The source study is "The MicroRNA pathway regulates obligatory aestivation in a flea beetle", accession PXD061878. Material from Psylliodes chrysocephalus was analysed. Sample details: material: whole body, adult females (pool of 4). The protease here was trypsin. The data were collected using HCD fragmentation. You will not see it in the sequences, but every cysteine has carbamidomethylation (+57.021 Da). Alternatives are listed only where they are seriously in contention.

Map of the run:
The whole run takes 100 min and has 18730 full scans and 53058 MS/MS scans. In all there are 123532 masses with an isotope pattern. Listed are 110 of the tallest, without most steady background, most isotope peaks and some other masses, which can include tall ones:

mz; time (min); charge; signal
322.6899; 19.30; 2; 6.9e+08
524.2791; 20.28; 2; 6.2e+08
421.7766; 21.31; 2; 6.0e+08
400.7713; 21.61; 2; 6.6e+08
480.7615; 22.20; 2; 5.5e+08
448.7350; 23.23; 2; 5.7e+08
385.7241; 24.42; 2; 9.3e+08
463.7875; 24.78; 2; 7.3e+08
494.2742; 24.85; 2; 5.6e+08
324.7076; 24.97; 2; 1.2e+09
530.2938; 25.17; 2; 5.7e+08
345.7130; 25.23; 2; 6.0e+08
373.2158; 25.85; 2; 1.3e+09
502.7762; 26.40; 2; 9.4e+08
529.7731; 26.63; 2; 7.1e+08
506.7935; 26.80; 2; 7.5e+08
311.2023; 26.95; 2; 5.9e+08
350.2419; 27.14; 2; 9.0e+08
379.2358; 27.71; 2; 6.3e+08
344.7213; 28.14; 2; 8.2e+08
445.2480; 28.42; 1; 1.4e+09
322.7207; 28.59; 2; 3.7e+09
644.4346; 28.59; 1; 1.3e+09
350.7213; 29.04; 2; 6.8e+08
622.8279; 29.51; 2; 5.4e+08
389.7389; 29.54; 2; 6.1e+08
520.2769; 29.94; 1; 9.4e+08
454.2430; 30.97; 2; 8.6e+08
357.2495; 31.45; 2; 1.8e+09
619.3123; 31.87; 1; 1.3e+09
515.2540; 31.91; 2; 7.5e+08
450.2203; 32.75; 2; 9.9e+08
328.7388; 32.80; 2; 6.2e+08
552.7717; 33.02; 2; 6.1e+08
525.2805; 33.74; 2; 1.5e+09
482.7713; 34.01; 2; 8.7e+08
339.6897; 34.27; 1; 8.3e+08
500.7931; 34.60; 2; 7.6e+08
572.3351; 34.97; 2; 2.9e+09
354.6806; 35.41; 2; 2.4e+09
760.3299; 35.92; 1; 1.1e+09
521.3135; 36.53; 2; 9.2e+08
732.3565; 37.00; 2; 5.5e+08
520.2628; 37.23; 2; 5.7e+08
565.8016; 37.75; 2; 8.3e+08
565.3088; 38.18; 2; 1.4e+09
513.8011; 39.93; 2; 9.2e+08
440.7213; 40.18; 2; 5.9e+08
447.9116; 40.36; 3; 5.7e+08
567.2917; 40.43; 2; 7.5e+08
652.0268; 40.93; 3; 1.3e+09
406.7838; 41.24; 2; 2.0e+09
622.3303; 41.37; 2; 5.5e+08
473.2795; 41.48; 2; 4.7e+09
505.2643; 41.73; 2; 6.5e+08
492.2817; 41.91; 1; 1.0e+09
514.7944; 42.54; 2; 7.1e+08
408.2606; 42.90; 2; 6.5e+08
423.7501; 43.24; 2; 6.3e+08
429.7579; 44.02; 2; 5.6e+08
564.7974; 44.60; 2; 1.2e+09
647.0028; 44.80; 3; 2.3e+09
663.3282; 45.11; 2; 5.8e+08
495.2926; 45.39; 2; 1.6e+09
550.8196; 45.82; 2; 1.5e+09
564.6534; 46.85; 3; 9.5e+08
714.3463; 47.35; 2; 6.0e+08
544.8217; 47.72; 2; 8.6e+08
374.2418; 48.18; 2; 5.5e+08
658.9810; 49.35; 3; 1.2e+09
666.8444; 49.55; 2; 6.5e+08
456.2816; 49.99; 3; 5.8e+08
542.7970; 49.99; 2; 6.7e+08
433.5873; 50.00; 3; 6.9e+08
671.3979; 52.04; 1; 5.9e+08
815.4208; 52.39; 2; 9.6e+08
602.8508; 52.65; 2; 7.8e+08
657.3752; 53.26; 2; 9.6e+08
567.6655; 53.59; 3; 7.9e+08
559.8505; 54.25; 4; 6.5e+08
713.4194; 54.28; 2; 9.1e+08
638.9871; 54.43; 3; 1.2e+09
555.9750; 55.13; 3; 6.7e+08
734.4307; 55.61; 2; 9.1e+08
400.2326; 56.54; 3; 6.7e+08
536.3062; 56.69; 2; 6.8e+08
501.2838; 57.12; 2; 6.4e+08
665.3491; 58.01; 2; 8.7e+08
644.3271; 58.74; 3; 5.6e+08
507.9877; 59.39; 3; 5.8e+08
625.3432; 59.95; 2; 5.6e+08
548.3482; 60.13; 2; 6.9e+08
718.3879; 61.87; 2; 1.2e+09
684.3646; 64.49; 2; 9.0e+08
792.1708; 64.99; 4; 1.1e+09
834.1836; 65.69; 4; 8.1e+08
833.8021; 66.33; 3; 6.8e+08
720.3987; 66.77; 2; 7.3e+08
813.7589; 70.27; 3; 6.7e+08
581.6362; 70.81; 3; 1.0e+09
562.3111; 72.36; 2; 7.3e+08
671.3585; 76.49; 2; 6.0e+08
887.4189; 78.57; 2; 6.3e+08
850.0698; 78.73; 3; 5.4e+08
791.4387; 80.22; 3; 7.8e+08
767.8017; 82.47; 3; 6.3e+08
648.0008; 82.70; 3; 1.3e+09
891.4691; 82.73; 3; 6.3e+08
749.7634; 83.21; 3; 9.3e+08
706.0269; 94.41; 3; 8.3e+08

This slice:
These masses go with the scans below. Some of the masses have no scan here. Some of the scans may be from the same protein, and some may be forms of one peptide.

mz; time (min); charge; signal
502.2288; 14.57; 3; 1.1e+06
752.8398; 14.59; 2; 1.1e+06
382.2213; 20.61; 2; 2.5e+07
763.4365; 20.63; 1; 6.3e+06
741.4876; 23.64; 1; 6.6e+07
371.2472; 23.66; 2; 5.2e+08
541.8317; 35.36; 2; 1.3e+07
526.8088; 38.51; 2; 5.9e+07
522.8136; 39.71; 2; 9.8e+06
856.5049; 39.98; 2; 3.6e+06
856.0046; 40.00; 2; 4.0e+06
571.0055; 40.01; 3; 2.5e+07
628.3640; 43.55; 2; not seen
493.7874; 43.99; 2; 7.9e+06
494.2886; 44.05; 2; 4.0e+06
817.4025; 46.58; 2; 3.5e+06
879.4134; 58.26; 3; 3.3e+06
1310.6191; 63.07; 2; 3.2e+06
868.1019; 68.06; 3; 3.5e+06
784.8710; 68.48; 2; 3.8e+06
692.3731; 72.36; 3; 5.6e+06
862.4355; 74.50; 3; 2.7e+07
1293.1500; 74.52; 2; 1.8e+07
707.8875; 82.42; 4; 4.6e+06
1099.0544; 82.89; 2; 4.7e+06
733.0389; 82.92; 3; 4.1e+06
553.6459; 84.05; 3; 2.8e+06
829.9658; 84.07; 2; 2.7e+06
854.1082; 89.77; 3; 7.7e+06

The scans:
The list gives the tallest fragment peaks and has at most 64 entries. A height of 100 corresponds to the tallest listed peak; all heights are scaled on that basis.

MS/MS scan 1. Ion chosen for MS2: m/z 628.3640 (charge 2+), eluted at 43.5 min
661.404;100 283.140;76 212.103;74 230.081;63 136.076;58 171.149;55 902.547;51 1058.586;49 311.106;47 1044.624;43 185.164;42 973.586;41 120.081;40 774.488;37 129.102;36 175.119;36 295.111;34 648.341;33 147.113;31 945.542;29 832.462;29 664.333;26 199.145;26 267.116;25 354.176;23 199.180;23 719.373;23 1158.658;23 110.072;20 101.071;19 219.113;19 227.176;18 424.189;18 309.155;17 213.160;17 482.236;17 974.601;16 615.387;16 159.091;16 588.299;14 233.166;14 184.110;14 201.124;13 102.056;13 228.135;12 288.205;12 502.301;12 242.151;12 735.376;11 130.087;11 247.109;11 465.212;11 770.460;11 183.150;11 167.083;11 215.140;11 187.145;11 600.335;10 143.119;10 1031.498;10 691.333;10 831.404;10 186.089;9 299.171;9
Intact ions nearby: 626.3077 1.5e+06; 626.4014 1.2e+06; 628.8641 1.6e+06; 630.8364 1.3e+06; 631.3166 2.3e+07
Match: PNAAQLPIIYR (0.99)
Assignments:
m/z 101.071: immonium Q
m/z 136.076: immonium Y
m/z 175.119: y1
m/z 184.110: a2
m/z 212.103: b2
m/z 283.140: b3
m/z 354.176: b4
m/z 465.212: b5-NH3
m/z 482.236: b5
m/z 661.404: y5
m/z 774.488: y6
m/z 902.547: y7
m/z 973.586: y8
m/z 1044.624: y9
m/z 1158.658: y10

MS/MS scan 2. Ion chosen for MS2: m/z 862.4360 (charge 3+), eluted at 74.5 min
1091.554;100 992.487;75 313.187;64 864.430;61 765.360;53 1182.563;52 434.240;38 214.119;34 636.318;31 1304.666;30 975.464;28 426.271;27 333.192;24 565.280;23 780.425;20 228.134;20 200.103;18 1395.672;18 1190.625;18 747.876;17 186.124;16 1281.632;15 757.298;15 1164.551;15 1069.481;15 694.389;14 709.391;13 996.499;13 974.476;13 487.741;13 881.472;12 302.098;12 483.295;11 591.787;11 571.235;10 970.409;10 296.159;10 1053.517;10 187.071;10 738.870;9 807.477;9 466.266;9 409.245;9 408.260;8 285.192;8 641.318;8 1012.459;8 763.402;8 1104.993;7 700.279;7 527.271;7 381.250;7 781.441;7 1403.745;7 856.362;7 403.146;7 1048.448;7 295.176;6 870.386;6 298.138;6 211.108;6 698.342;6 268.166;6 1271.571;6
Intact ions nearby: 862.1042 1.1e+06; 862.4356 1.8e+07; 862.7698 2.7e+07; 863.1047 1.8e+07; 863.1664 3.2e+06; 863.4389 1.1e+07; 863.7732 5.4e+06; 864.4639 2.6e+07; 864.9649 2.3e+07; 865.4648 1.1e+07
Match: QALLGPEATDGEVNVVQVEAMTWK (0.99)
Assignments:
m/z 186.124: int. VN-CO
m/z 187.071: int. GE
m/z 200.103: b2
m/z 214.119: int. VN
m/z 228.134: int. VQ
m/z 268.166: int. LGP
m/z 285.192: a3
m/z 295.176: b3-H2O
m/z 296.159: b3-NH3
m/z 298.138: int. PEA
m/z 302.098: int. DGE
m/z 313.187: b3
m/z 333.192: y2
m/z 381.250: int. LLGP
m/z 403.146: int. TDGE
m/z 408.260: b4-H2O
m/z 409.245: b4-NH3
m/z 426.271: b4
m/z 434.240: y3
m/z 466.266: b5-NH3
m/z 483.295: b5
m/z 487.741: y8-H2O++
m/z 565.280: y4
m/z 571.235: int. PEATDG
m/z 636.318: y5
m/z 709.391: b7
m/z 763.402: b8-NH3
m/z 765.360: y6
m/z 780.425: b8
m/z 864.430: y7
m/z 881.472: b9
m/z 974.476: y8-H2O
m/z 975.464: y8-NH3
m/z 992.487: y8
m/z 996.499: b10
m/z 1053.517: b11
m/z 1091.554: y9
m/z 1164.551: b12-H2O
m/z 1182.563: b12
m/z 1190.625: y10
m/z 1281.632: b13
m/z 1304.666: y11
m/z 1395.672: b14
m/z 1403.745: y12

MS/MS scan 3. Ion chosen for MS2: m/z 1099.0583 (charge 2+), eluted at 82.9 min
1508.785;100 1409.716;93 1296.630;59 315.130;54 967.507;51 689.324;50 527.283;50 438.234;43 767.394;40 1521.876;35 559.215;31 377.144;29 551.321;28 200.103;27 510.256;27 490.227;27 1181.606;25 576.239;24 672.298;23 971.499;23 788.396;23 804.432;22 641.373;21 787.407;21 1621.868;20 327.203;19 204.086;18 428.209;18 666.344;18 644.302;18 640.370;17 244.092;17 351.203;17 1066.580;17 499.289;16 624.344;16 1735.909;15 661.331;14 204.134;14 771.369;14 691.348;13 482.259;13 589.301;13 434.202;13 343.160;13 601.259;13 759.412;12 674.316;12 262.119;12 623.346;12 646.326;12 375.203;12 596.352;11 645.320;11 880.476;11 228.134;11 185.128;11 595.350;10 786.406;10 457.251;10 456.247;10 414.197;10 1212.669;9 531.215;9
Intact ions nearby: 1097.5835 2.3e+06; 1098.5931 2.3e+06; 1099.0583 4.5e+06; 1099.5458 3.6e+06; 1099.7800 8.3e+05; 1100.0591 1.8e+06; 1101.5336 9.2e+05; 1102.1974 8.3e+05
Match: AQDFNIVLDDVSITDLSFGK (0.99)
Assignments:
m/z 200.103: b2
m/z 204.134: y2
m/z 228.134: int. NI
m/z 244.092: int. QD
m/z 262.119: int. FN
m/z 315.130: b3
m/z 327.203: int. NIV
m/z 351.203: y3
m/z 375.203: int. FNI
m/z 377.144: int. DFN
m/z 438.234: y4
m/z 490.227: int. DFNI
m/z 551.321: y5
m/z 559.215: b5-NH3
m/z 576.239: b5
m/z 661.331: a6
m/z 666.344: y6
m/z 672.298: b6-NH3
m/z 689.324: b6
m/z 767.394: y7
m/z 771.369: b7-NH3
m/z 788.396: b7
m/z 880.476: y8
m/z 967.507: y9
m/z 1066.580: y10
m/z 1181.606: y11
m/z 1296.630: y12
m/z 1409.716: y13
m/z 1508.785: y14
m/z 1621.868: y15
m/z 1735.909: y16

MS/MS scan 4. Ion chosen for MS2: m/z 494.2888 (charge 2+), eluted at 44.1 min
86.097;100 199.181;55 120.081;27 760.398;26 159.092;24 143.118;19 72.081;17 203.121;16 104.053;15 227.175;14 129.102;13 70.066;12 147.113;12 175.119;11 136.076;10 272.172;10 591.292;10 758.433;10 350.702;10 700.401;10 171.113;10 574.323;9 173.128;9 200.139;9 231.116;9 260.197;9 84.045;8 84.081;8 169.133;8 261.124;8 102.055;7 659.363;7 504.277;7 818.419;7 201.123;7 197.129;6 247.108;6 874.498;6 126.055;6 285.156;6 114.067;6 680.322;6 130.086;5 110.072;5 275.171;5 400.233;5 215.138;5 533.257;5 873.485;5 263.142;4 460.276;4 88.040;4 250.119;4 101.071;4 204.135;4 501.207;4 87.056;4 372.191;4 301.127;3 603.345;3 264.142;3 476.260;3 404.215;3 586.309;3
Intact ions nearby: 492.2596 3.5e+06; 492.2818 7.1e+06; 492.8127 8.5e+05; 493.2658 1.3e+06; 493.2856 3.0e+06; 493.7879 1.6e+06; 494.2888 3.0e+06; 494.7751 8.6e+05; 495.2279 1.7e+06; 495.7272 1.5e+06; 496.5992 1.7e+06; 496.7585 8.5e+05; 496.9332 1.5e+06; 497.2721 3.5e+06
Match: LLWNAELK as its M+1 isotope (0.98)
Assignments:
m/z 84.045: immonium E-H2O
m/z 84.081: immonium K-NH3
m/z 86.097: immonium L/I
m/z 87.056: immonium N
m/z 102.055: immonium E
m/z 129.102: y1-H2O
m/z 130.086: y1-NH3
m/z 147.113: y1
m/z 159.092: immonium W
m/z 199.181: a2
m/z 227.175: b2
m/z 260.197: y2
m/z 372.191: y6-NH3++
m/z 460.276: y4
m/z 501.207: int. WNAE
m/z 574.323: y5
m/z 760.398: y6
m/z 873.485: y7

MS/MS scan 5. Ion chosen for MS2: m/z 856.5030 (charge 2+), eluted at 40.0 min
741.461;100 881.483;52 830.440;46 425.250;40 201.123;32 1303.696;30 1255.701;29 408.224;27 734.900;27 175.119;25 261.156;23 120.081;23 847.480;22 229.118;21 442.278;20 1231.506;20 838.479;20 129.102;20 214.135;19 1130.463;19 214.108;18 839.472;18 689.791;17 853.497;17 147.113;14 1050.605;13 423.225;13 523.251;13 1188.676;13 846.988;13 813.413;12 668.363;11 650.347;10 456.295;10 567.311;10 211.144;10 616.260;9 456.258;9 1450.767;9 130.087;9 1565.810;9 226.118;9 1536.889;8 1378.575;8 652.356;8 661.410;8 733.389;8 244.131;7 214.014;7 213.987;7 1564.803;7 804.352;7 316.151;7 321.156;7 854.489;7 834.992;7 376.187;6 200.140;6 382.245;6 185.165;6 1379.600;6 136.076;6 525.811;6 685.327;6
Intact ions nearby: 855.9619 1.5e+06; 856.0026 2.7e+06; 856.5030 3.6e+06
Match: VLSRPNAAQLPIIYR as its M+1 isotope (0.35); something unlisted (0.65)
Assignments:
m/z 136.076: immonium Y
m/z 175.119: y1
m/z 185.165: a2
m/z 321.156: y2-NH3
m/z 456.295: b4
m/z 525.811: b10++
m/z 661.410: y5
m/z 846.988: precursor-H2O++
m/z 847.480: precursor-NH3++
m/z 1050.605: b10
m/z 1255.701: y11
m/z 1536.889: b14

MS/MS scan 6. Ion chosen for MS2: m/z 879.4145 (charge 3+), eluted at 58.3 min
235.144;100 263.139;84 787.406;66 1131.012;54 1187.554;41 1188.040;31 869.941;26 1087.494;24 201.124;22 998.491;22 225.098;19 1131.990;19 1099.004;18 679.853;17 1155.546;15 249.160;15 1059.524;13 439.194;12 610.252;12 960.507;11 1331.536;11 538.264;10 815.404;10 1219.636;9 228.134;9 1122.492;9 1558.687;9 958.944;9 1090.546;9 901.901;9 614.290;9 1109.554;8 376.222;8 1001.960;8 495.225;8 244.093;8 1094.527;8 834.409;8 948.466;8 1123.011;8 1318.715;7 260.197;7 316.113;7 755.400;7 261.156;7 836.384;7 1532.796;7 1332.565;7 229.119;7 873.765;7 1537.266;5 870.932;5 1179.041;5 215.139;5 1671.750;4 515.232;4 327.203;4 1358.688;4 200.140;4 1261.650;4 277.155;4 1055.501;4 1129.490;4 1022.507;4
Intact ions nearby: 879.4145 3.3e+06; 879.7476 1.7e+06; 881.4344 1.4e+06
Match: VYLSGNSLMLNISDKEFDDM(+15.99)SNK (0.99)
Assignments:
m/z 200.140: int. LN-CO
m/z 201.124: int. LS
m/z 228.134: int. LN
m/z 235.144: a2
m/z 249.160: int. YL-CO
m/z 261.156: y2
m/z 263.139: b2
m/z 277.155: int. YL
m/z 376.222: b3
m/z 495.225: y4
m/z 610.252: y5
m/z 836.384: y14++
m/z 901.901: y15++
m/z 1001.960: y17++
m/z 1055.501: y19-CH4SO++
m/z 1087.494: y19++
m/z 1099.004: y20-CH4SO++
m/z 1122.492: y20-NH3++
m/z 1129.490: y9
m/z 1131.012: y20++
m/z 1155.546: y21-CH4SO++
m/z 1179.041: y21-NH3++
m/z 1187.554: y21++
m/z 1331.536: y11
m/z 1558.687: y13
m/z 1671.750: y14

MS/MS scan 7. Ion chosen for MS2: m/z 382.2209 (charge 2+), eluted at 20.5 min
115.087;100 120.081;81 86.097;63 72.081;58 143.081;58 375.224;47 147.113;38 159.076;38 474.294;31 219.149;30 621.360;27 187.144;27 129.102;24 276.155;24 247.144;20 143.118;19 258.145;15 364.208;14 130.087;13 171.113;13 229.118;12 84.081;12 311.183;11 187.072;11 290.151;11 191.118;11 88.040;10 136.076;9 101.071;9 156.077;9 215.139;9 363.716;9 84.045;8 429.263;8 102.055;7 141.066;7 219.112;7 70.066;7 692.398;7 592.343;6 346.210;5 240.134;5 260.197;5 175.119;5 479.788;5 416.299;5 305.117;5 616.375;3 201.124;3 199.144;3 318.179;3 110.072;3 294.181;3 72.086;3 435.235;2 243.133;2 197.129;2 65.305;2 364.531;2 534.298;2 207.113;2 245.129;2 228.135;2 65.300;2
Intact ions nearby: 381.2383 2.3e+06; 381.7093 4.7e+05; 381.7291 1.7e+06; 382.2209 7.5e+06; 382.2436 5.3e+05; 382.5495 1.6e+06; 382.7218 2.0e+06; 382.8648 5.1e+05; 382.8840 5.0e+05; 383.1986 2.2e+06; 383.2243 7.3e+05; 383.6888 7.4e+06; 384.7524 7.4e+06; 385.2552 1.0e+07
Match: AAFVVEK (0.99)
Assignments:
m/z 72.081: immonium V
m/z 84.045: immonium E-H2O
m/z 84.081: immonium K-NH3
m/z 102.055: immonium E
m/z 115.087: a2
m/z 120.081: immonium F
m/z 129.102: y1-H2O
m/z 130.087: y1-NH3
m/z 143.081: b2
m/z 147.113: y1
m/z 191.118: int. AF-CO
m/z 199.144: int. VV
m/z 201.124: int. VE-CO
m/z 219.112: int. AF
m/z 219.149: int. FV-CO
m/z 229.118: int. VE
m/z 247.144: int. FV
m/z 258.145: y2-H2O
m/z 276.155: y2
m/z 290.151: b3
m/z 311.183: y5++
m/z 318.179: int. AFV
m/z 346.210: int. FVV
m/z 375.224: y3
m/z 474.294: y4
m/z 621.360: y5
m/z 692.398: y6

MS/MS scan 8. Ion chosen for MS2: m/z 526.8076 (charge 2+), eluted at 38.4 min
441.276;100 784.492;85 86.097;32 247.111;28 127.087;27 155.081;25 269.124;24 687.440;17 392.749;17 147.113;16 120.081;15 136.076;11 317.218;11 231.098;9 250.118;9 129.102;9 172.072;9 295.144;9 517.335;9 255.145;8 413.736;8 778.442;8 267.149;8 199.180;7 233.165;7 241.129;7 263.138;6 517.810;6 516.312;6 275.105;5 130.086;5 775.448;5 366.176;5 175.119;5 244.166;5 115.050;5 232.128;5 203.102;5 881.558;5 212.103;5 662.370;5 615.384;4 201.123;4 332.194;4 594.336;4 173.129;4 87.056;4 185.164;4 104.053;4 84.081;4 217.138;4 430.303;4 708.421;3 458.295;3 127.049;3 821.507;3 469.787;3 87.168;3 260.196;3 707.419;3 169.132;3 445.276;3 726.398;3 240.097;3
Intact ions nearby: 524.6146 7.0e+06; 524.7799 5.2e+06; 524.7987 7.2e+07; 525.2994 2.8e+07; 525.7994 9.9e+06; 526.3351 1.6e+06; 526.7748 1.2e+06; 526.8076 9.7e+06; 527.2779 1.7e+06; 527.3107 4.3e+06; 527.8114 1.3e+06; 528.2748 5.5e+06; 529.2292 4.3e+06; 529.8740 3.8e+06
Match: GGGPPGLSIGLK (0.99)
Assignments:
m/z 84.081: immonium K-NH3
m/z 86.097: immonium L/I
m/z 87.056: a2
m/z 115.050: b2
m/z 127.087: int. GP-CO
m/z 129.102: y1-H2O
m/z 130.086: y1-NH3
m/z 147.113: y1
m/z 155.081: int. GP
m/z 172.072: b3
m/z 173.129: int. LS-CO
m/z 201.123: int. LS
m/z 212.103: int. GGP
m/z 241.129: a4
m/z 260.196: y2
m/z 269.124: b4
m/z 317.218: y3
m/z 366.176: b5
m/z 392.749: y8++
m/z 430.303: y4
m/z 441.276: y9++
m/z 469.787: y10++
m/z 517.335: y5
m/z 687.440: y7
m/z 784.492: y8

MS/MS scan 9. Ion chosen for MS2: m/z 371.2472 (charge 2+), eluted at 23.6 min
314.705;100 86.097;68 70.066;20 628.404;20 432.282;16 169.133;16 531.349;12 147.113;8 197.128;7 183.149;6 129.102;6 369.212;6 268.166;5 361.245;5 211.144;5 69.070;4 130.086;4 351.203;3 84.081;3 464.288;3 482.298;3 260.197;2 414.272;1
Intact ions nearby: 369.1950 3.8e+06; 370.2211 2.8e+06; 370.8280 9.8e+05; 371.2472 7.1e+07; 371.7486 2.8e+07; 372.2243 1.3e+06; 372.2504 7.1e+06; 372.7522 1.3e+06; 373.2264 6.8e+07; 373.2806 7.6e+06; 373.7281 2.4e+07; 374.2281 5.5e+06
Match: IPVATLK (0.95)
Assignments:
m/z 70.066: immonium P
m/z 84.081: immonium K-NH3
m/z 86.097: immonium L/I
m/z 129.102: y1-H2O
m/z 130.086: y1-NH3
m/z 147.113: y1
m/z 169.133: int. PV-CO
m/z 183.149: a2
m/z 197.128: int. PV
m/z 211.144: b2
m/z 260.197: y2
m/z 268.166: int. PVA
m/z 314.705: y6++
m/z 361.245: y3
m/z 369.212: int. PVAT
m/z 414.272: y4-H2O
m/z 432.282: y4
m/z 464.288: b5-H2O
m/z 482.298: b5
m/z 531.349: y5
m/z 628.404: y6

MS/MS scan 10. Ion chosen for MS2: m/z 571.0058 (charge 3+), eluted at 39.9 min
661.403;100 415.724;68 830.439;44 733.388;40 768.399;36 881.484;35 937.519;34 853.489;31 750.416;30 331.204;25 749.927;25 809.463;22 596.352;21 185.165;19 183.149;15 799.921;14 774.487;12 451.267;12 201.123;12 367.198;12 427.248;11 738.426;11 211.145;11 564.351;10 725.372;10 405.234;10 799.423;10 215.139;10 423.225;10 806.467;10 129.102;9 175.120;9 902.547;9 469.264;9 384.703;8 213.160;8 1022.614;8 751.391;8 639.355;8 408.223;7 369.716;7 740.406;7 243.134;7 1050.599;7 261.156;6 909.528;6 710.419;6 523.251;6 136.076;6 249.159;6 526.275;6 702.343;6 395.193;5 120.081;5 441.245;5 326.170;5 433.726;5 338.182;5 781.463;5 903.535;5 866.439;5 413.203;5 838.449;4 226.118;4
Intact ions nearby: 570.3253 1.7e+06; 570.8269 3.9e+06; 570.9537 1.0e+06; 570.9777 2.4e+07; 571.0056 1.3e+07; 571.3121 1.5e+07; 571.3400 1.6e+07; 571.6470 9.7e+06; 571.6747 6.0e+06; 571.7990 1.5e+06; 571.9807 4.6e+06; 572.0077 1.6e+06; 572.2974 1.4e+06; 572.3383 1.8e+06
Against scan 1, the neutral mass is about 455.28 Da heavier. The peaks in common include scan 1's y1, y5, y6 and y7. Shifted by that mass: that scan's b3 to 738.426 (b7 here), b4 to 809.463 (b8 here), b5 to 937.519 (b9 here).
Match: VLSRPNAAQLPIIYR (0.99)
Assignments:
m/z 136.076: immonium Y
m/z 175.120: y1
m/z 185.165: a2
m/z 213.160: b2
m/z 331.204: y5++
m/z 338.182: y2
m/z 369.716: b7++
m/z 405.234: b8++
m/z 451.267: y3
m/z 469.264: b9++
m/z 564.351: y4
m/z 661.403: y5
m/z 738.426: b7
m/z 749.927: y13++
m/z 774.487: y6
m/z 781.463: a8
m/z 806.467: y14++
m/z 809.463: b8
m/z 902.547: y7
m/z 909.528: a9
m/z 937.519: b9
m/z 1022.614: a10
m/z 1050.599: b10
Probable second peptide in the scan: IEGRPGASLPPLDFNK [z=3] - b2 243.134, y2 261.156, y3 408.223, y4 523.251, y6 733.388, b8 768.399, y7 830.439, b9 881.484

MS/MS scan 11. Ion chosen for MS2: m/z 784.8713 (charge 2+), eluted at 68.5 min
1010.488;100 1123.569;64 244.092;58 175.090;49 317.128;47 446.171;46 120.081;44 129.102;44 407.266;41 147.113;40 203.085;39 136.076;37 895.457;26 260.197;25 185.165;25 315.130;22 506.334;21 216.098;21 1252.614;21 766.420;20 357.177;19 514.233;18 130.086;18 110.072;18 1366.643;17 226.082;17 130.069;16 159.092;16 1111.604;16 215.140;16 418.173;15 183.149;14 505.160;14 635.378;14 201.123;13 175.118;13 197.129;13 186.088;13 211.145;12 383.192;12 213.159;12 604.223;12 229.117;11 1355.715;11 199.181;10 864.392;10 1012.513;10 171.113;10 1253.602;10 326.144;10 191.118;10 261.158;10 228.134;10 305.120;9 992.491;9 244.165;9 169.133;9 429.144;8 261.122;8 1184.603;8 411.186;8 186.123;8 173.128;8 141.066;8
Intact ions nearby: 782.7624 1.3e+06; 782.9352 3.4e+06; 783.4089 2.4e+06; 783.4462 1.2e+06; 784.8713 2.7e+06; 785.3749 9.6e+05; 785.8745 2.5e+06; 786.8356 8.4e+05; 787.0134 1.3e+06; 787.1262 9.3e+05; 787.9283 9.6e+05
Match: MANEIDEMEVFLK (0.99)
Assignments:
m/z 120.081: immonium F
m/z 129.102: y1-H2O
m/z 130.086: y1-NH3
m/z 147.113: y1
m/z 175.090: a2
m/z 186.088: int. AN
m/z 201.123: int. ID-CO
m/z 203.085: b2
m/z 216.098: int. NE-CO
m/z 226.082: int. NE-H2O
m/z 229.117: int. ID
m/z 244.092: int. NE
m/z 260.197: y2
m/z 261.158: int. FL
m/z 315.130: int. ANE
m/z 317.128: b3
m/z 357.177: int. NEI
m/z 407.266: y3
m/z 418.173: a4
m/z 429.144: b4-NH3
m/z 446.171: b4
m/z 505.160: int. DEME
m/z 506.334: y4
m/z 635.378: y5
m/z 766.420: y6
m/z 895.457: y7
m/z 1010.488: y8
m/z 1123.569: y9
m/z 1252.614: y10

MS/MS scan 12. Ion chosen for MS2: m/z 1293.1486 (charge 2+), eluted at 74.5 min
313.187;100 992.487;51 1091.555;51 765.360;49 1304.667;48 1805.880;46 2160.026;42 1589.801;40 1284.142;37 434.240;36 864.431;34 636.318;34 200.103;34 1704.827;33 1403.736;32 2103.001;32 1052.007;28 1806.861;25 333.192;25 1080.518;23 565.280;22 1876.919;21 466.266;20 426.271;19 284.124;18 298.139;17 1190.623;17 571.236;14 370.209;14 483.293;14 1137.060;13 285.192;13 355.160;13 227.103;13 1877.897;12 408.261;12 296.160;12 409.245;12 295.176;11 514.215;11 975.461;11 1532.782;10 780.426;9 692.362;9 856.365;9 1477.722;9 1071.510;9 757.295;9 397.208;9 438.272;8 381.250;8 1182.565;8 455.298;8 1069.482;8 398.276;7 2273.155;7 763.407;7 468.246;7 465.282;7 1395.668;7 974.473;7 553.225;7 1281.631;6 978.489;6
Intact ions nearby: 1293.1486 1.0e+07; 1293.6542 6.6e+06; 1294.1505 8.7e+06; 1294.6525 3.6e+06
Same neutral mass as scan 2, in a different charge state and at about the same time. Recurring here: scan 2's y5, y6, y7, y8, y9, y10, y11 and y12.
Match: QALLGPEATDGEVNVVQVEAMTWK (0.99)
Assignments:
m/z 200.103: b2
m/z 227.103: int. PE
m/z 284.124: int. GPE
m/z 285.192: a3
m/z 295.176: b3-H2O
m/z 296.160: b3-NH3
m/z 298.139: int. PEA
m/z 313.187: b3
m/z 333.192: y2
m/z 355.160: int. GPEA
m/z 381.250: int. LLGP
m/z 397.208: int. LGPE
m/z 398.276: a4
m/z 408.261: b4-H2O
m/z 409.245: b4-NH3
m/z 426.271: b4
m/z 434.240: y3
m/z 455.298: a5
m/z 465.282: b5-H2O
m/z 466.266: b5-NH3
m/z 483.293: b5
m/z 514.215: int. PEATD
m/z 565.280: y4
m/z 571.236: int. PEATDG
m/z 636.318: y5
m/z 692.362: b7-NH3
m/z 765.360: y6
m/z 780.426: b8
m/z 864.431: y7
m/z 974.473: y8-H2O
m/z 975.461: y8-NH3
m/z 978.489: b10-H2O
m/z 992.487: y8
m/z 1052.007: y19++
m/z 1071.510: y20-H2O++
m/z 1080.518: y20++
m/z 1091.555: y9
m/z 1137.060: y21++
m/z 1182.565: b12
m/z 1190.623: y10
m/z 1281.631: b13
m/z 1284.142: precursor-H2O++
m/z 1304.667: y11
m/z 1395.668: b14
m/z 1403.736: y12
m/z 1477.722: b15-NH3
m/z 1532.782: y13
m/z 1589.801: y14
m/z 1704.827: y15
m/z 1805.880: y16
m/z 1876.919: y17
m/z 2103.001: y19
m/z 2160.026: y20

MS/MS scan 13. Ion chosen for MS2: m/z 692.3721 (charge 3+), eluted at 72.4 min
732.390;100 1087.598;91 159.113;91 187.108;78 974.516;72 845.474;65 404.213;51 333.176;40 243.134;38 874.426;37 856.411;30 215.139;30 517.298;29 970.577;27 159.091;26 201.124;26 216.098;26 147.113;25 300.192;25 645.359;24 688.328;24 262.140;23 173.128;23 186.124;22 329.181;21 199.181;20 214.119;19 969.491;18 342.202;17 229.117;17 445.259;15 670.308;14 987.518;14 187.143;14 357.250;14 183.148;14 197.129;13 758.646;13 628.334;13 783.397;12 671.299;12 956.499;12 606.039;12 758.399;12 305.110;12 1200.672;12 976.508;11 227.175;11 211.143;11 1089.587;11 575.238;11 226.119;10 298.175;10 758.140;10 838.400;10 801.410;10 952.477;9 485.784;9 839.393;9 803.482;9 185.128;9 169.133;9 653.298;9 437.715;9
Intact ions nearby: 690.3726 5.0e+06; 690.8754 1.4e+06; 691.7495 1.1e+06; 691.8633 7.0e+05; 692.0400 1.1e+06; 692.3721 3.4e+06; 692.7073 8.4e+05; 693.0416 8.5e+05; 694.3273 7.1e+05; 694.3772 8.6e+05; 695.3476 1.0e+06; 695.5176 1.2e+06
Match: SVLSQSGNTILELSQIAADK as its M+1 isotope (0.99)
Assignments:
m/z 147.113: y1
m/z 159.113: a2
m/z 173.128: int. LS-CO
m/z 185.128: int. IA
m/z 187.108: b2
m/z 187.143: int. TI-CO
m/z 197.129: int. TI-H2O
m/z 199.181: int. IL-CO
m/z 201.124: int. LS
m/z 215.139: int. TI
m/z 216.098: int. SQ
m/z 227.175: int. IL
m/z 243.134: int. LE
m/z 262.140: y2
m/z 300.192: b3
m/z 329.181: int. LSQ
m/z 333.176: y3
m/z 404.213: y4
m/z 517.298: y5
m/z 628.334: y6-NH3
m/z 645.359: y6
m/z 732.390: y7
m/z 845.474: y8
m/z 856.411: b9-H2O
m/z 874.426: b9
m/z 956.499: y9-H2O
m/z 974.516: y9
m/z 987.518: b10
m/z 1087.598: y10

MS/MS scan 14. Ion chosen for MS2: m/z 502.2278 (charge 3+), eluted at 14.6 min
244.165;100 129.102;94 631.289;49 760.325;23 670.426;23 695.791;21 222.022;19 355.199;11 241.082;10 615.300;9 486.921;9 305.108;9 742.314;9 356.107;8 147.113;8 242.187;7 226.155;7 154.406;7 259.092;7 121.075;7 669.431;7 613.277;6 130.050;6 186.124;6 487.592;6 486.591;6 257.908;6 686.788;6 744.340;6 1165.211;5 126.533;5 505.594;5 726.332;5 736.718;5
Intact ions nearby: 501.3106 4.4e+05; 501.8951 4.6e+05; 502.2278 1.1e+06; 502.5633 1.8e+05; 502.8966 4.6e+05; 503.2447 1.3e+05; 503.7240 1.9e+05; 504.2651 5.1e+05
Match: IKEEDEEEEEPK as its M+1 isotope (0.99)
Assignments:
m/z 129.102: y1-H2O
m/z 147.113: y1
m/z 226.155: y2-H2O
m/z 241.082: int. EE-H2O
m/z 242.187: b2
m/z 244.165: y2
m/z 259.092: int. EE
m/z 355.199: y3-H2O
m/z 613.277: y5-H2O
m/z 615.300: b5
m/z 631.289: y5
m/z 686.788: y11-H2O++
m/z 695.791: y11++
m/z 726.332: b6-H2O
m/z 742.314: y6-H2O
m/z 744.340: b6
m/z 760.325: y6

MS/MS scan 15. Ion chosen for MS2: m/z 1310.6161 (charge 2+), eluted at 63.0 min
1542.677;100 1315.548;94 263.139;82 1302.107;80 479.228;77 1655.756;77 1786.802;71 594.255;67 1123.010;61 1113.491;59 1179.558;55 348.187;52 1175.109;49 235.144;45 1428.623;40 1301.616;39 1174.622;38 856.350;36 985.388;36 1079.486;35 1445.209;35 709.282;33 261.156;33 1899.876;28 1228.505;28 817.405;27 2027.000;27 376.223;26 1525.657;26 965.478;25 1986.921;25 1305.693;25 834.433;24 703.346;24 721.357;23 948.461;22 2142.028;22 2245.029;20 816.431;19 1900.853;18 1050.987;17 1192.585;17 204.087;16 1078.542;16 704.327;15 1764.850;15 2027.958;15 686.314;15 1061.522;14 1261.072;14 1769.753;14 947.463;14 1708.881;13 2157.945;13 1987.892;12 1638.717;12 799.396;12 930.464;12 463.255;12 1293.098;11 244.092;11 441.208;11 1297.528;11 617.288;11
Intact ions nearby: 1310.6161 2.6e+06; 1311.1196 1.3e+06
Compared with scan 6, this peptide measures about 16.00 Da lighter. The peaks in common include scan 6's b2, b3 and y2. Moved by the same mass: that scan's y4 to 479.228, y5 to 594.255, y9 to 1113.491, y11 to 1315.548, y13 to 1542.677.
Match: VYLSGNSLMLNISDKEFDDMSNK (0.99)
Assignments:
m/z 235.144: a2
m/z 261.156: y2
m/z 263.139: b2
m/z 348.187: y3
m/z 376.223: b3
m/z 463.255: b4
m/z 479.228: y4
m/z 594.255: y5
m/z 617.288: b6-NH3
m/z 703.346: b7-H2O
m/z 704.327: b7-NH3
m/z 709.282: y6
m/z 721.357: b7
m/z 816.431: b8-H2O
m/z 817.405: b8-NH3
m/z 834.433: b8
m/z 856.350: y7
m/z 947.463: b9-H2O
m/z 948.461: b9-NH3
m/z 965.478: b9
m/z 985.388: y8
m/z 1050.987: y18++
m/z 1061.522: b10-NH3
m/z 1078.542: b10
m/z 1079.486: y19++
m/z 1113.491: y9
m/z 1123.010: y20++
m/z 1179.558: y21++
m/z 1192.585: b11
m/z 1228.505: y10
m/z 1261.072: y22++
m/z 1297.528: y11-H2O
m/z 1301.616: precursor-H2O++
m/z 1302.107: precursor-NH3++
m/z 1305.693: b12
m/z 1315.548: y11
m/z 1428.623: y12
m/z 1525.657: y13-NH3
m/z 1542.677: y13
m/z 1638.717: y14-NH3
m/z 1655.756: y14
m/z 1764.850: b16
m/z 1769.753: y15-NH3
m/z 1786.802: y15
m/z 1899.876: y16
m/z 1986.921: y17
m/z 2027.000: b18
m/z 2142.028: b19
m/z 2157.945: y19
m/z 2245.029: y20

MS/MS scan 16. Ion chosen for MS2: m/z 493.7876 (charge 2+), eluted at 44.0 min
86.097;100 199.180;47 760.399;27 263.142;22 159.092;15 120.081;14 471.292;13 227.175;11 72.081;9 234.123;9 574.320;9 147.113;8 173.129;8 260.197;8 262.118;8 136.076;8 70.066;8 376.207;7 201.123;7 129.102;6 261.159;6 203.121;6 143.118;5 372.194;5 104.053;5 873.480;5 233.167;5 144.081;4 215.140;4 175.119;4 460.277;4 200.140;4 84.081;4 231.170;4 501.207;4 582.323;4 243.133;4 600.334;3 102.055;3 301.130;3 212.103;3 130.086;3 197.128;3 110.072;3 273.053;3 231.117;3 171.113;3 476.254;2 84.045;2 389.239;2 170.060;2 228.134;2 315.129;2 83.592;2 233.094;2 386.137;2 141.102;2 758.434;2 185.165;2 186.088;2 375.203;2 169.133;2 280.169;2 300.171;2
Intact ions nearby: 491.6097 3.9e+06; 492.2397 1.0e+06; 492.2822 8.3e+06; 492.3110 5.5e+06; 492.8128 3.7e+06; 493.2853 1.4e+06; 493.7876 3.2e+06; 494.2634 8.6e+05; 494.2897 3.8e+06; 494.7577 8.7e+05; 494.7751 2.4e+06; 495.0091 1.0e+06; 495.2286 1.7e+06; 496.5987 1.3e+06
Match: LLWNAELK (0.99)
Assignments:
m/z 84.045: immonium E-H2O
m/z 84.081: immonium K-NH3
m/z 86.097: immonium L/I
m/z 102.055: immonium E
m/z 129.102: y1-H2O
m/z 130.086: y1-NH3
m/z 147.113: y1
m/z 159.092: immonium W
m/z 186.088: int. NA
m/z 199.180: a2
m/z 215.140: int. EL-CO
m/z 227.175: b2
m/z 243.133: int. EL
m/z 260.197: y2
m/z 300.171: int. LW
m/z 301.130: int. WN
m/z 315.129: int. NAE
m/z 389.239: y3
m/z 460.277: y4
m/z 501.207: int. WNAE
m/z 574.320: y5
m/z 760.399: y6
m/z 873.480: y7

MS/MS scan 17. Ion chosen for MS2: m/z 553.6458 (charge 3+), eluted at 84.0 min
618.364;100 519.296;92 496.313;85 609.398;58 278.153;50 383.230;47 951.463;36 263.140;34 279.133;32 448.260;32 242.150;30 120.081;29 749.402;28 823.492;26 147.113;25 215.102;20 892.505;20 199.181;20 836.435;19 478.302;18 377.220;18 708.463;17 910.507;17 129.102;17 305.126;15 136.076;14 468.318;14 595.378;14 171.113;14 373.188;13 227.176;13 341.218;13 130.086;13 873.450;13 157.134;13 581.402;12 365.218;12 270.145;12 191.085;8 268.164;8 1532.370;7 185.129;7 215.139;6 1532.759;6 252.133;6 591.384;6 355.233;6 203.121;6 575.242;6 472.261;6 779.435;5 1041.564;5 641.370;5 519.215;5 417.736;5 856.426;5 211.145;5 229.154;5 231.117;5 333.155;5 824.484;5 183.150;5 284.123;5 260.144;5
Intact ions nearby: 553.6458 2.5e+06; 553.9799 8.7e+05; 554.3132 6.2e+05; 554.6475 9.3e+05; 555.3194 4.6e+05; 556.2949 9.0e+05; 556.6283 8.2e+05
Match: IPATLIVDSMVAAVMK (0.99)
Assignments:
m/z 129.102: y1-H2O
m/z 130.086: y1-NH3
m/z 147.113: y1
m/z 171.113: int. VA
m/z 183.150: a2
m/z 199.181: int. LI-CO
m/z 203.121: int. MV-CO
m/z 211.145: b2
m/z 215.102: int. VD
m/z 215.139: int. TL
m/z 227.176: int. LI
m/z 231.117: int. MV
m/z 242.150: int. VAA
m/z 252.133: int. PAT-H2O
m/z 260.144: y2-H2O
m/z 270.145: int. PAT
m/z 278.153: y2
m/z 341.218: int. VAAV
m/z 355.233: a4
m/z 365.218: b4-H2O
m/z 373.188: int. MVAA
m/z 377.220: y3
m/z 383.230: b4
m/z 448.260: y4
m/z 468.318: a5
m/z 478.302: b5-H2O
m/z 496.313: b5
m/z 519.296: y5
m/z 581.402: a6
m/z 591.384: b6-H2O
m/z 595.378: int. PATLIV
m/z 609.398: b6
m/z 618.364: y6
m/z 708.463: b7
m/z 749.402: y7
m/z 823.492: b8
m/z 836.435: y8
m/z 892.505: b9-H2O
m/z 951.463: y9
m/z 1041.564: b10

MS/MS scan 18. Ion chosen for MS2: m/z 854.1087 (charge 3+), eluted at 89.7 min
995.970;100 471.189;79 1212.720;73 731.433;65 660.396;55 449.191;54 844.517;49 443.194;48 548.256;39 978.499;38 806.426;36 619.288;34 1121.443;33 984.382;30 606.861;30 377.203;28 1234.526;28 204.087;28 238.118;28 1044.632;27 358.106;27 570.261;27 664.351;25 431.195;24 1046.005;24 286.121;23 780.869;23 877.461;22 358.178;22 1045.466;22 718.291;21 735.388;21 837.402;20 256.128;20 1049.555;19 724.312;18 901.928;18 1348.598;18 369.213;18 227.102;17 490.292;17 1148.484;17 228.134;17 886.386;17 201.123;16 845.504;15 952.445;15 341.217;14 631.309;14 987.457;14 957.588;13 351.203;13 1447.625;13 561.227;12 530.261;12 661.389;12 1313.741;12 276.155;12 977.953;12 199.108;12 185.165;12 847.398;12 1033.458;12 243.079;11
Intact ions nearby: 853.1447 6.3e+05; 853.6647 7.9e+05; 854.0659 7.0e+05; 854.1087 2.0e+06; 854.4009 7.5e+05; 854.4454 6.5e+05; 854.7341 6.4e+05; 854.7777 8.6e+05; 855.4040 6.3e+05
Match: GISCWNPAFDVTPASLIAGIITEK (0.99)
Assignments:
m/z 238.118: int. PAS-H2O
m/z 256.128: int. PAS
m/z 276.155: y2
m/z 369.213: int. VTPA
m/z 377.203: y3
m/z 431.195: int. PAFD
m/z 490.292: y4
m/z 530.261: int. PAFDV
m/z 606.861: y12++
m/z 631.309: int. PAFDVT
m/z 660.396: y6
m/z 718.291: b6
m/z 731.433: y7
m/z 844.517: y8
m/z 886.386: b8
m/z 957.588: y9
m/z 1033.458: b9
m/z 1044.632: y10
m/z 1148.484: b10
m/z 1212.720: y12
m/z 1348.598: b12

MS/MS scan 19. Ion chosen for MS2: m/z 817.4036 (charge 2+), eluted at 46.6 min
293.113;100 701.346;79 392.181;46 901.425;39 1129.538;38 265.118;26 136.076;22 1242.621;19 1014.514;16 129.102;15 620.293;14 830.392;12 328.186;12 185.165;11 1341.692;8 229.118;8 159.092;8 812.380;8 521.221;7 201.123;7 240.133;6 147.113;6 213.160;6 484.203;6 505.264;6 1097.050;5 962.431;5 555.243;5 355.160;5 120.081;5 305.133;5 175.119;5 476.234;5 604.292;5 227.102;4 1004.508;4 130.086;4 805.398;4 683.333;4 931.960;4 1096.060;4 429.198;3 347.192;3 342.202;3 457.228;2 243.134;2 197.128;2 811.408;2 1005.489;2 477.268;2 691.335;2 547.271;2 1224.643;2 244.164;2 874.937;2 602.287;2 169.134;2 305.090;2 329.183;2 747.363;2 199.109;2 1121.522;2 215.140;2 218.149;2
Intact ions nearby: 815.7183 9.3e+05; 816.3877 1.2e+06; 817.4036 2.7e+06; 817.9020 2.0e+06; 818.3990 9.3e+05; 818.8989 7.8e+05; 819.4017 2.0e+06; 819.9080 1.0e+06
Match: YEVIDIAEPGAEEAK (0.99)
Assignments:
m/z 129.102: y1-H2O
m/z 130.086: y1-NH3
m/z 136.076: immonium Y
m/z 147.113: y1
m/z 185.165: int. VI-CO
m/z 199.109: int. EP-CO
m/z 201.123: y2-NH3
m/z 213.160: int. VI
m/z 218.149: y2
m/z 227.102: int. EP
m/z 229.118: int. EV
m/z 265.118: a2
m/z 293.113: b2
m/z 328.186: int. VID
m/z 329.183: y3-H2O
m/z 342.202: int. EVI
m/z 347.192: y3
m/z 355.160: int. AEPG
m/z 392.181: b3
m/z 429.198: int. DIAE
m/z 457.228: int. EVID
m/z 476.234: y4
m/z 477.268: a4
m/z 484.203: int. PGAEE
m/z 505.264: b4
m/z 547.271: y5
m/z 555.243: int. PGAEEA
m/z 602.287: b5-H2O
m/z 604.292: y6
m/z 620.293: b5
m/z 683.333: y7-H2O
m/z 701.346: y7
m/z 812.380: y8-H2O
m/z 830.392: y8
m/z 901.425: y9
m/z 1014.514: y10
m/z 1129.538: y11
m/z 1242.621: y12
m/z 1341.692: y13

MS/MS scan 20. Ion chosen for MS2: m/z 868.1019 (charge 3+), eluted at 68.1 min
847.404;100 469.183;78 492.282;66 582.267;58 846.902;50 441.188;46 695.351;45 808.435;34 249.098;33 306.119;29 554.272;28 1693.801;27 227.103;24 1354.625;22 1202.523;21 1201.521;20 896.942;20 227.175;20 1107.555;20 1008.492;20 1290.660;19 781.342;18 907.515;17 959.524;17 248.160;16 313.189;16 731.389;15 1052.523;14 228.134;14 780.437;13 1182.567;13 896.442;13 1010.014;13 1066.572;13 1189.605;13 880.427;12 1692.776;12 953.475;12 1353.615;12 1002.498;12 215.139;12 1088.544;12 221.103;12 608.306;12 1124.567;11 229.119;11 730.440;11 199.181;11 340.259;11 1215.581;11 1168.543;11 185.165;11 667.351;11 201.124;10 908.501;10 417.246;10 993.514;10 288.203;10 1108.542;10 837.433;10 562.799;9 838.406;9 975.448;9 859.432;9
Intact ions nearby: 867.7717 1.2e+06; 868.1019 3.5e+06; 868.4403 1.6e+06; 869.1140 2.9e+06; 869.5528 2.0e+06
Match: QALLGPEATDGEVNVVQVEAM(+15.99)TWK as its M+1 isotope (0.70); something unlisted (0.30)
Assignments:
m/z 313.189: b3
m/z 554.272: y9++
m/z 780.437: b8
m/z 781.342: y6
m/z 880.427: y7
m/z 1008.492: y8
m/z 1107.555: y9
m/z 1182.567: b12
m/z 1189.605: y10-NH3

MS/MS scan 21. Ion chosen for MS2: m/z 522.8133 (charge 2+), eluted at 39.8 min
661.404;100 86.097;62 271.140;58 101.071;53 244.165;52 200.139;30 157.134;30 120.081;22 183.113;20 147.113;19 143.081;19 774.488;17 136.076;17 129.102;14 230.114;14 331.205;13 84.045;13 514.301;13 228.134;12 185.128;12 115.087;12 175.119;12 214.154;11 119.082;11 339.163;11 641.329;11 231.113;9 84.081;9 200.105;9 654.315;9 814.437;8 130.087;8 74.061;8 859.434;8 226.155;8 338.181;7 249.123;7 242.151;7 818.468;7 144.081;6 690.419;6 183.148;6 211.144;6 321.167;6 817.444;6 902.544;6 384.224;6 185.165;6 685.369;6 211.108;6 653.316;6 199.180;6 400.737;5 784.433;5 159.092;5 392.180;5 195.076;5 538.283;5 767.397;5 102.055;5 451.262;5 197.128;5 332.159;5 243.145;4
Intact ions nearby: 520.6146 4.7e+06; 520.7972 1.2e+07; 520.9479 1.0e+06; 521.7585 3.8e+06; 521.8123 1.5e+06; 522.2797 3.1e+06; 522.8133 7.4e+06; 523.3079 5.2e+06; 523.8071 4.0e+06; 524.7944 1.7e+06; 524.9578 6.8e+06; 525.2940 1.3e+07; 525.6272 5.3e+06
Compared with scan 1, the neutral mass is about 211.10 Da lighter. Shared peaks include scan 1's y1, y5, y6 and y7. Moved by the same mass: that scan's b5 to 271.140 (b3 here).
Match: AAQLPIIYR (0.99)
Assignments:
m/z 84.045: immonium Q-NH3
m/z 86.097: immonium L/I
m/z 101.071: immonium Q
m/z 115.087: a2
m/z 136.076: immonium Y
m/z 143.081: b2
m/z 175.119: y1
m/z 243.145: a3
m/z 271.140: b3
m/z 331.205: y5++
m/z 338.181: y2
m/z 384.224: b4
m/z 451.262: y3
m/z 514.301: precursor-NH3++
m/z 661.404: y5
m/z 690.419: b7-NH3
m/z 774.488: y6
m/z 902.544: y7

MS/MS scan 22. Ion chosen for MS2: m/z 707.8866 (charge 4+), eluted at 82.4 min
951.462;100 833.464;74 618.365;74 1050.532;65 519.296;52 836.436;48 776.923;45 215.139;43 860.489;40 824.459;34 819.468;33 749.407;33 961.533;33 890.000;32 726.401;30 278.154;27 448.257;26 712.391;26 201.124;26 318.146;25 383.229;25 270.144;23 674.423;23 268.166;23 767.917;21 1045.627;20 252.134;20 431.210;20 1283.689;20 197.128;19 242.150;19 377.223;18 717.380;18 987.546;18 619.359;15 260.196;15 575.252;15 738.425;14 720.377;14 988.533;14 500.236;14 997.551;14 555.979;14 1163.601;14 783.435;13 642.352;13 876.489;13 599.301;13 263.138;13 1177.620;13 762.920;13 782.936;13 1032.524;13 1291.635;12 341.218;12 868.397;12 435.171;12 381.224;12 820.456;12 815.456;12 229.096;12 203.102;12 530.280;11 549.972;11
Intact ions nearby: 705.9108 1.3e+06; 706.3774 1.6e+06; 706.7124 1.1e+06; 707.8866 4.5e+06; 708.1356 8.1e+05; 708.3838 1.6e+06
Against scan 17, the neutral mass is about 1169.60 Da heavier. The peaks in common include scan 17's y2, y3, y4, y5, y6, y7, y8 and y9.
Match: LTAYELVHDKIPATLIVDSMVAAVMK (0.99)
Assignments:
m/z 197.128: b2-H2O
m/z 215.139: b2
m/z 242.150: int. VAA
m/z 252.134: int. PAT-H2O
m/z 268.166: b3-H2O
m/z 270.144: int. PAT
m/z 278.154: y2
m/z 318.146: int. SMV
m/z 341.218: int. VAAV
m/z 377.223: y3
m/z 383.229: int. IPAT
m/z 448.257: y4
m/z 519.296: y5
m/z 555.979: b15+++
m/z 618.365: y6
m/z 642.352: b11++
m/z 726.401: b13++
m/z 749.407: y7
m/z 767.917: b14-H2O++
m/z 776.923: b14++
m/z 824.459: b15-H2O++
m/z 833.464: b15++
m/z 836.436: y8
m/z 890.000: b16++
m/z 951.462: y9
m/z 988.533: b18-NH3++
m/z 1032.524: y10-H2O
m/z 1050.532: y10
m/z 1283.689: b11

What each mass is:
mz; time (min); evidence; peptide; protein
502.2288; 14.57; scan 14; IKEEDEEEEEPK as its M+1 isotope; Nucleoplasmin core domain-containing protein (A0A9P0G814)
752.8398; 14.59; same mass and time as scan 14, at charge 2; IKEEDEEEEEPK as its M+1 isotope; Nucleoplasmin core domain-containing protein (A0A9P0G814)
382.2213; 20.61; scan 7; AAFVVEK; Prohibitin (A0A9P0CH14)
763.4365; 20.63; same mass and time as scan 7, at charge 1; AAFVVEK; Prohibitin (A0A9P0CH14)
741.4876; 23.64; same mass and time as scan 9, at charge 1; IPVATLK; Nucleoplasmin core domain-containing protein (A0A9P0G814)
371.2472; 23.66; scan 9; IPVATLK; Nucleoplasmin core domain-containing protein (A0A9P0G814)
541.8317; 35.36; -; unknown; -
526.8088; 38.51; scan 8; GGGPPGLSIGLK; Prohibitin (A0A9P0CH14)
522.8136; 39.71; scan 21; AAQLPIIYR; Prohibitin (A0A9P0CH14)
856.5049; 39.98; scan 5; VLSRPNAAQLPIIYR as its M+1 isotope (only a guess); Prohibitin (A0A9P0CH14), if the peptide is right
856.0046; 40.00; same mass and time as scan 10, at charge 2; VLSRPNAAQLPIIYR; Prohibitin (A0A9P0CH14)
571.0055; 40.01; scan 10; VLSRPNAAQLPIIYR; Prohibitin (A0A9P0CH14)
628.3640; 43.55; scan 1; PNAAQLPIIYR; Prohibitin (A0A9P0CH14)
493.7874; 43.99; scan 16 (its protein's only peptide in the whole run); LLWNAELK; NAD-dependent epimerase/dehydratase domain-containing protein (A0A9P0CJ17) (rests on one peptide)
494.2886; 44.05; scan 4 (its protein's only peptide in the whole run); LLWNAELK as its M+1 isotope; NAD-dependent epimerase/dehydratase domain-containing protein (A0A9P0CJ17) (rests on one peptide)
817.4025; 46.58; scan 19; YEVIDIAEPGAEEAK; SH3 domain-binding glutamic acid-rich protein (A0A9P0CPU9)
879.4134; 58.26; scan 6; VYLSGNSLMLNISDKEFDDM(+15.99)SNK; Prohibitin (A0A9P0CH14)
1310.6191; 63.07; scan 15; VYLSGNSLMLNISDKEFDDMSNK; Prohibitin (A0A9P0CH14)
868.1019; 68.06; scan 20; QALLGPEATDGEVNVVQVEAM(+15.99)TWK as its M+1 isotope (uncertain); Nucleoplasmin core domain-containing protein (A0A9P0G814), if the peptide is right
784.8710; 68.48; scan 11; MANEIDEMEVFLK; SH3 domain-binding glutamic acid-rich protein (A0A9P0CPU9)
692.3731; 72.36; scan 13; SVLSQSGNTILELSQIAADK as its M+1 isotope; Prohibitin (A0A9P0CH14)
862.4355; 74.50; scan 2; QALLGPEATDGEVNVVQVEAMTWK; Nucleoplasmin core domain-containing protein (A0A9P0G814)
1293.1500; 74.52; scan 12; QALLGPEATDGEVNVVQVEAMTWK; Nucleoplasmin core domain-containing protein (A0A9P0G814)
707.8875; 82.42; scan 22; LTAYELVHDKIPATLIVDSMVAAVMK; Methylthioribose-1-phosphate isomerase (A0A9P0D2R9)
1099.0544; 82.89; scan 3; AQDFNIVLDDVSITDLSFGK; Prohibitin (A0A9P0CH14)
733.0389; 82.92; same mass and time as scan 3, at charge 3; AQDFNIVLDDVSITDLSFGK; Prohibitin (A0A9P0CH14)
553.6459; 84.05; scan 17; IPATLIVDSMVAAVMK; Methylthioribose-1-phosphate isomerase (A0A9P0D2R9)
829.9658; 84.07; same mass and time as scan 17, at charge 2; IPATLIVDSMVAAVMK; Methylthioribose-1-phosphate isomerase (A0A9P0D2R9)
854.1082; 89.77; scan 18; GISCWNPAFDVTPASLIAGIITEK; Methylthioribose-1-phosphate isomerase (A0A9P0D2R9)

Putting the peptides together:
- Scans 1, 3, 6, 7, 8, 10, 13, 15 and 21: 8 peptides of Prohibitin (PSYICH_LOCUS3127, A0A9P0CH14). These scans cover residues 16-27, 110-124, 174-193, 212-218, 273-295 and 306-325 of its 332 residues. Scan 5 may belong here too.
- Scans 2, 9, 12 and 14: 3 peptides of Nucleoplasmin core domain-containing protein (PSYICH_LOCUS2495, A0A9P0G814). These scans cover residues 93-116, 121-127 and 206-217 of its 241 residues. Scan 20 may belong here too.
- Scans 11 and 19: 2 peptides of SH3 domain-binding glutamic acid-rich protein (PSYICH_LOCUS3795, A0A9P0CPU9). These scans cover residues 34-48 and 90-102 of its 257 residues.
- Scans 17, 18 and 22: 3 peptides of Methylthioribose-1-phosphate isomerase (PSYICH_LOCUS11207, A0A9P0D2R9). These scans cover residues 209-234 and 315-338 of its 355 residues.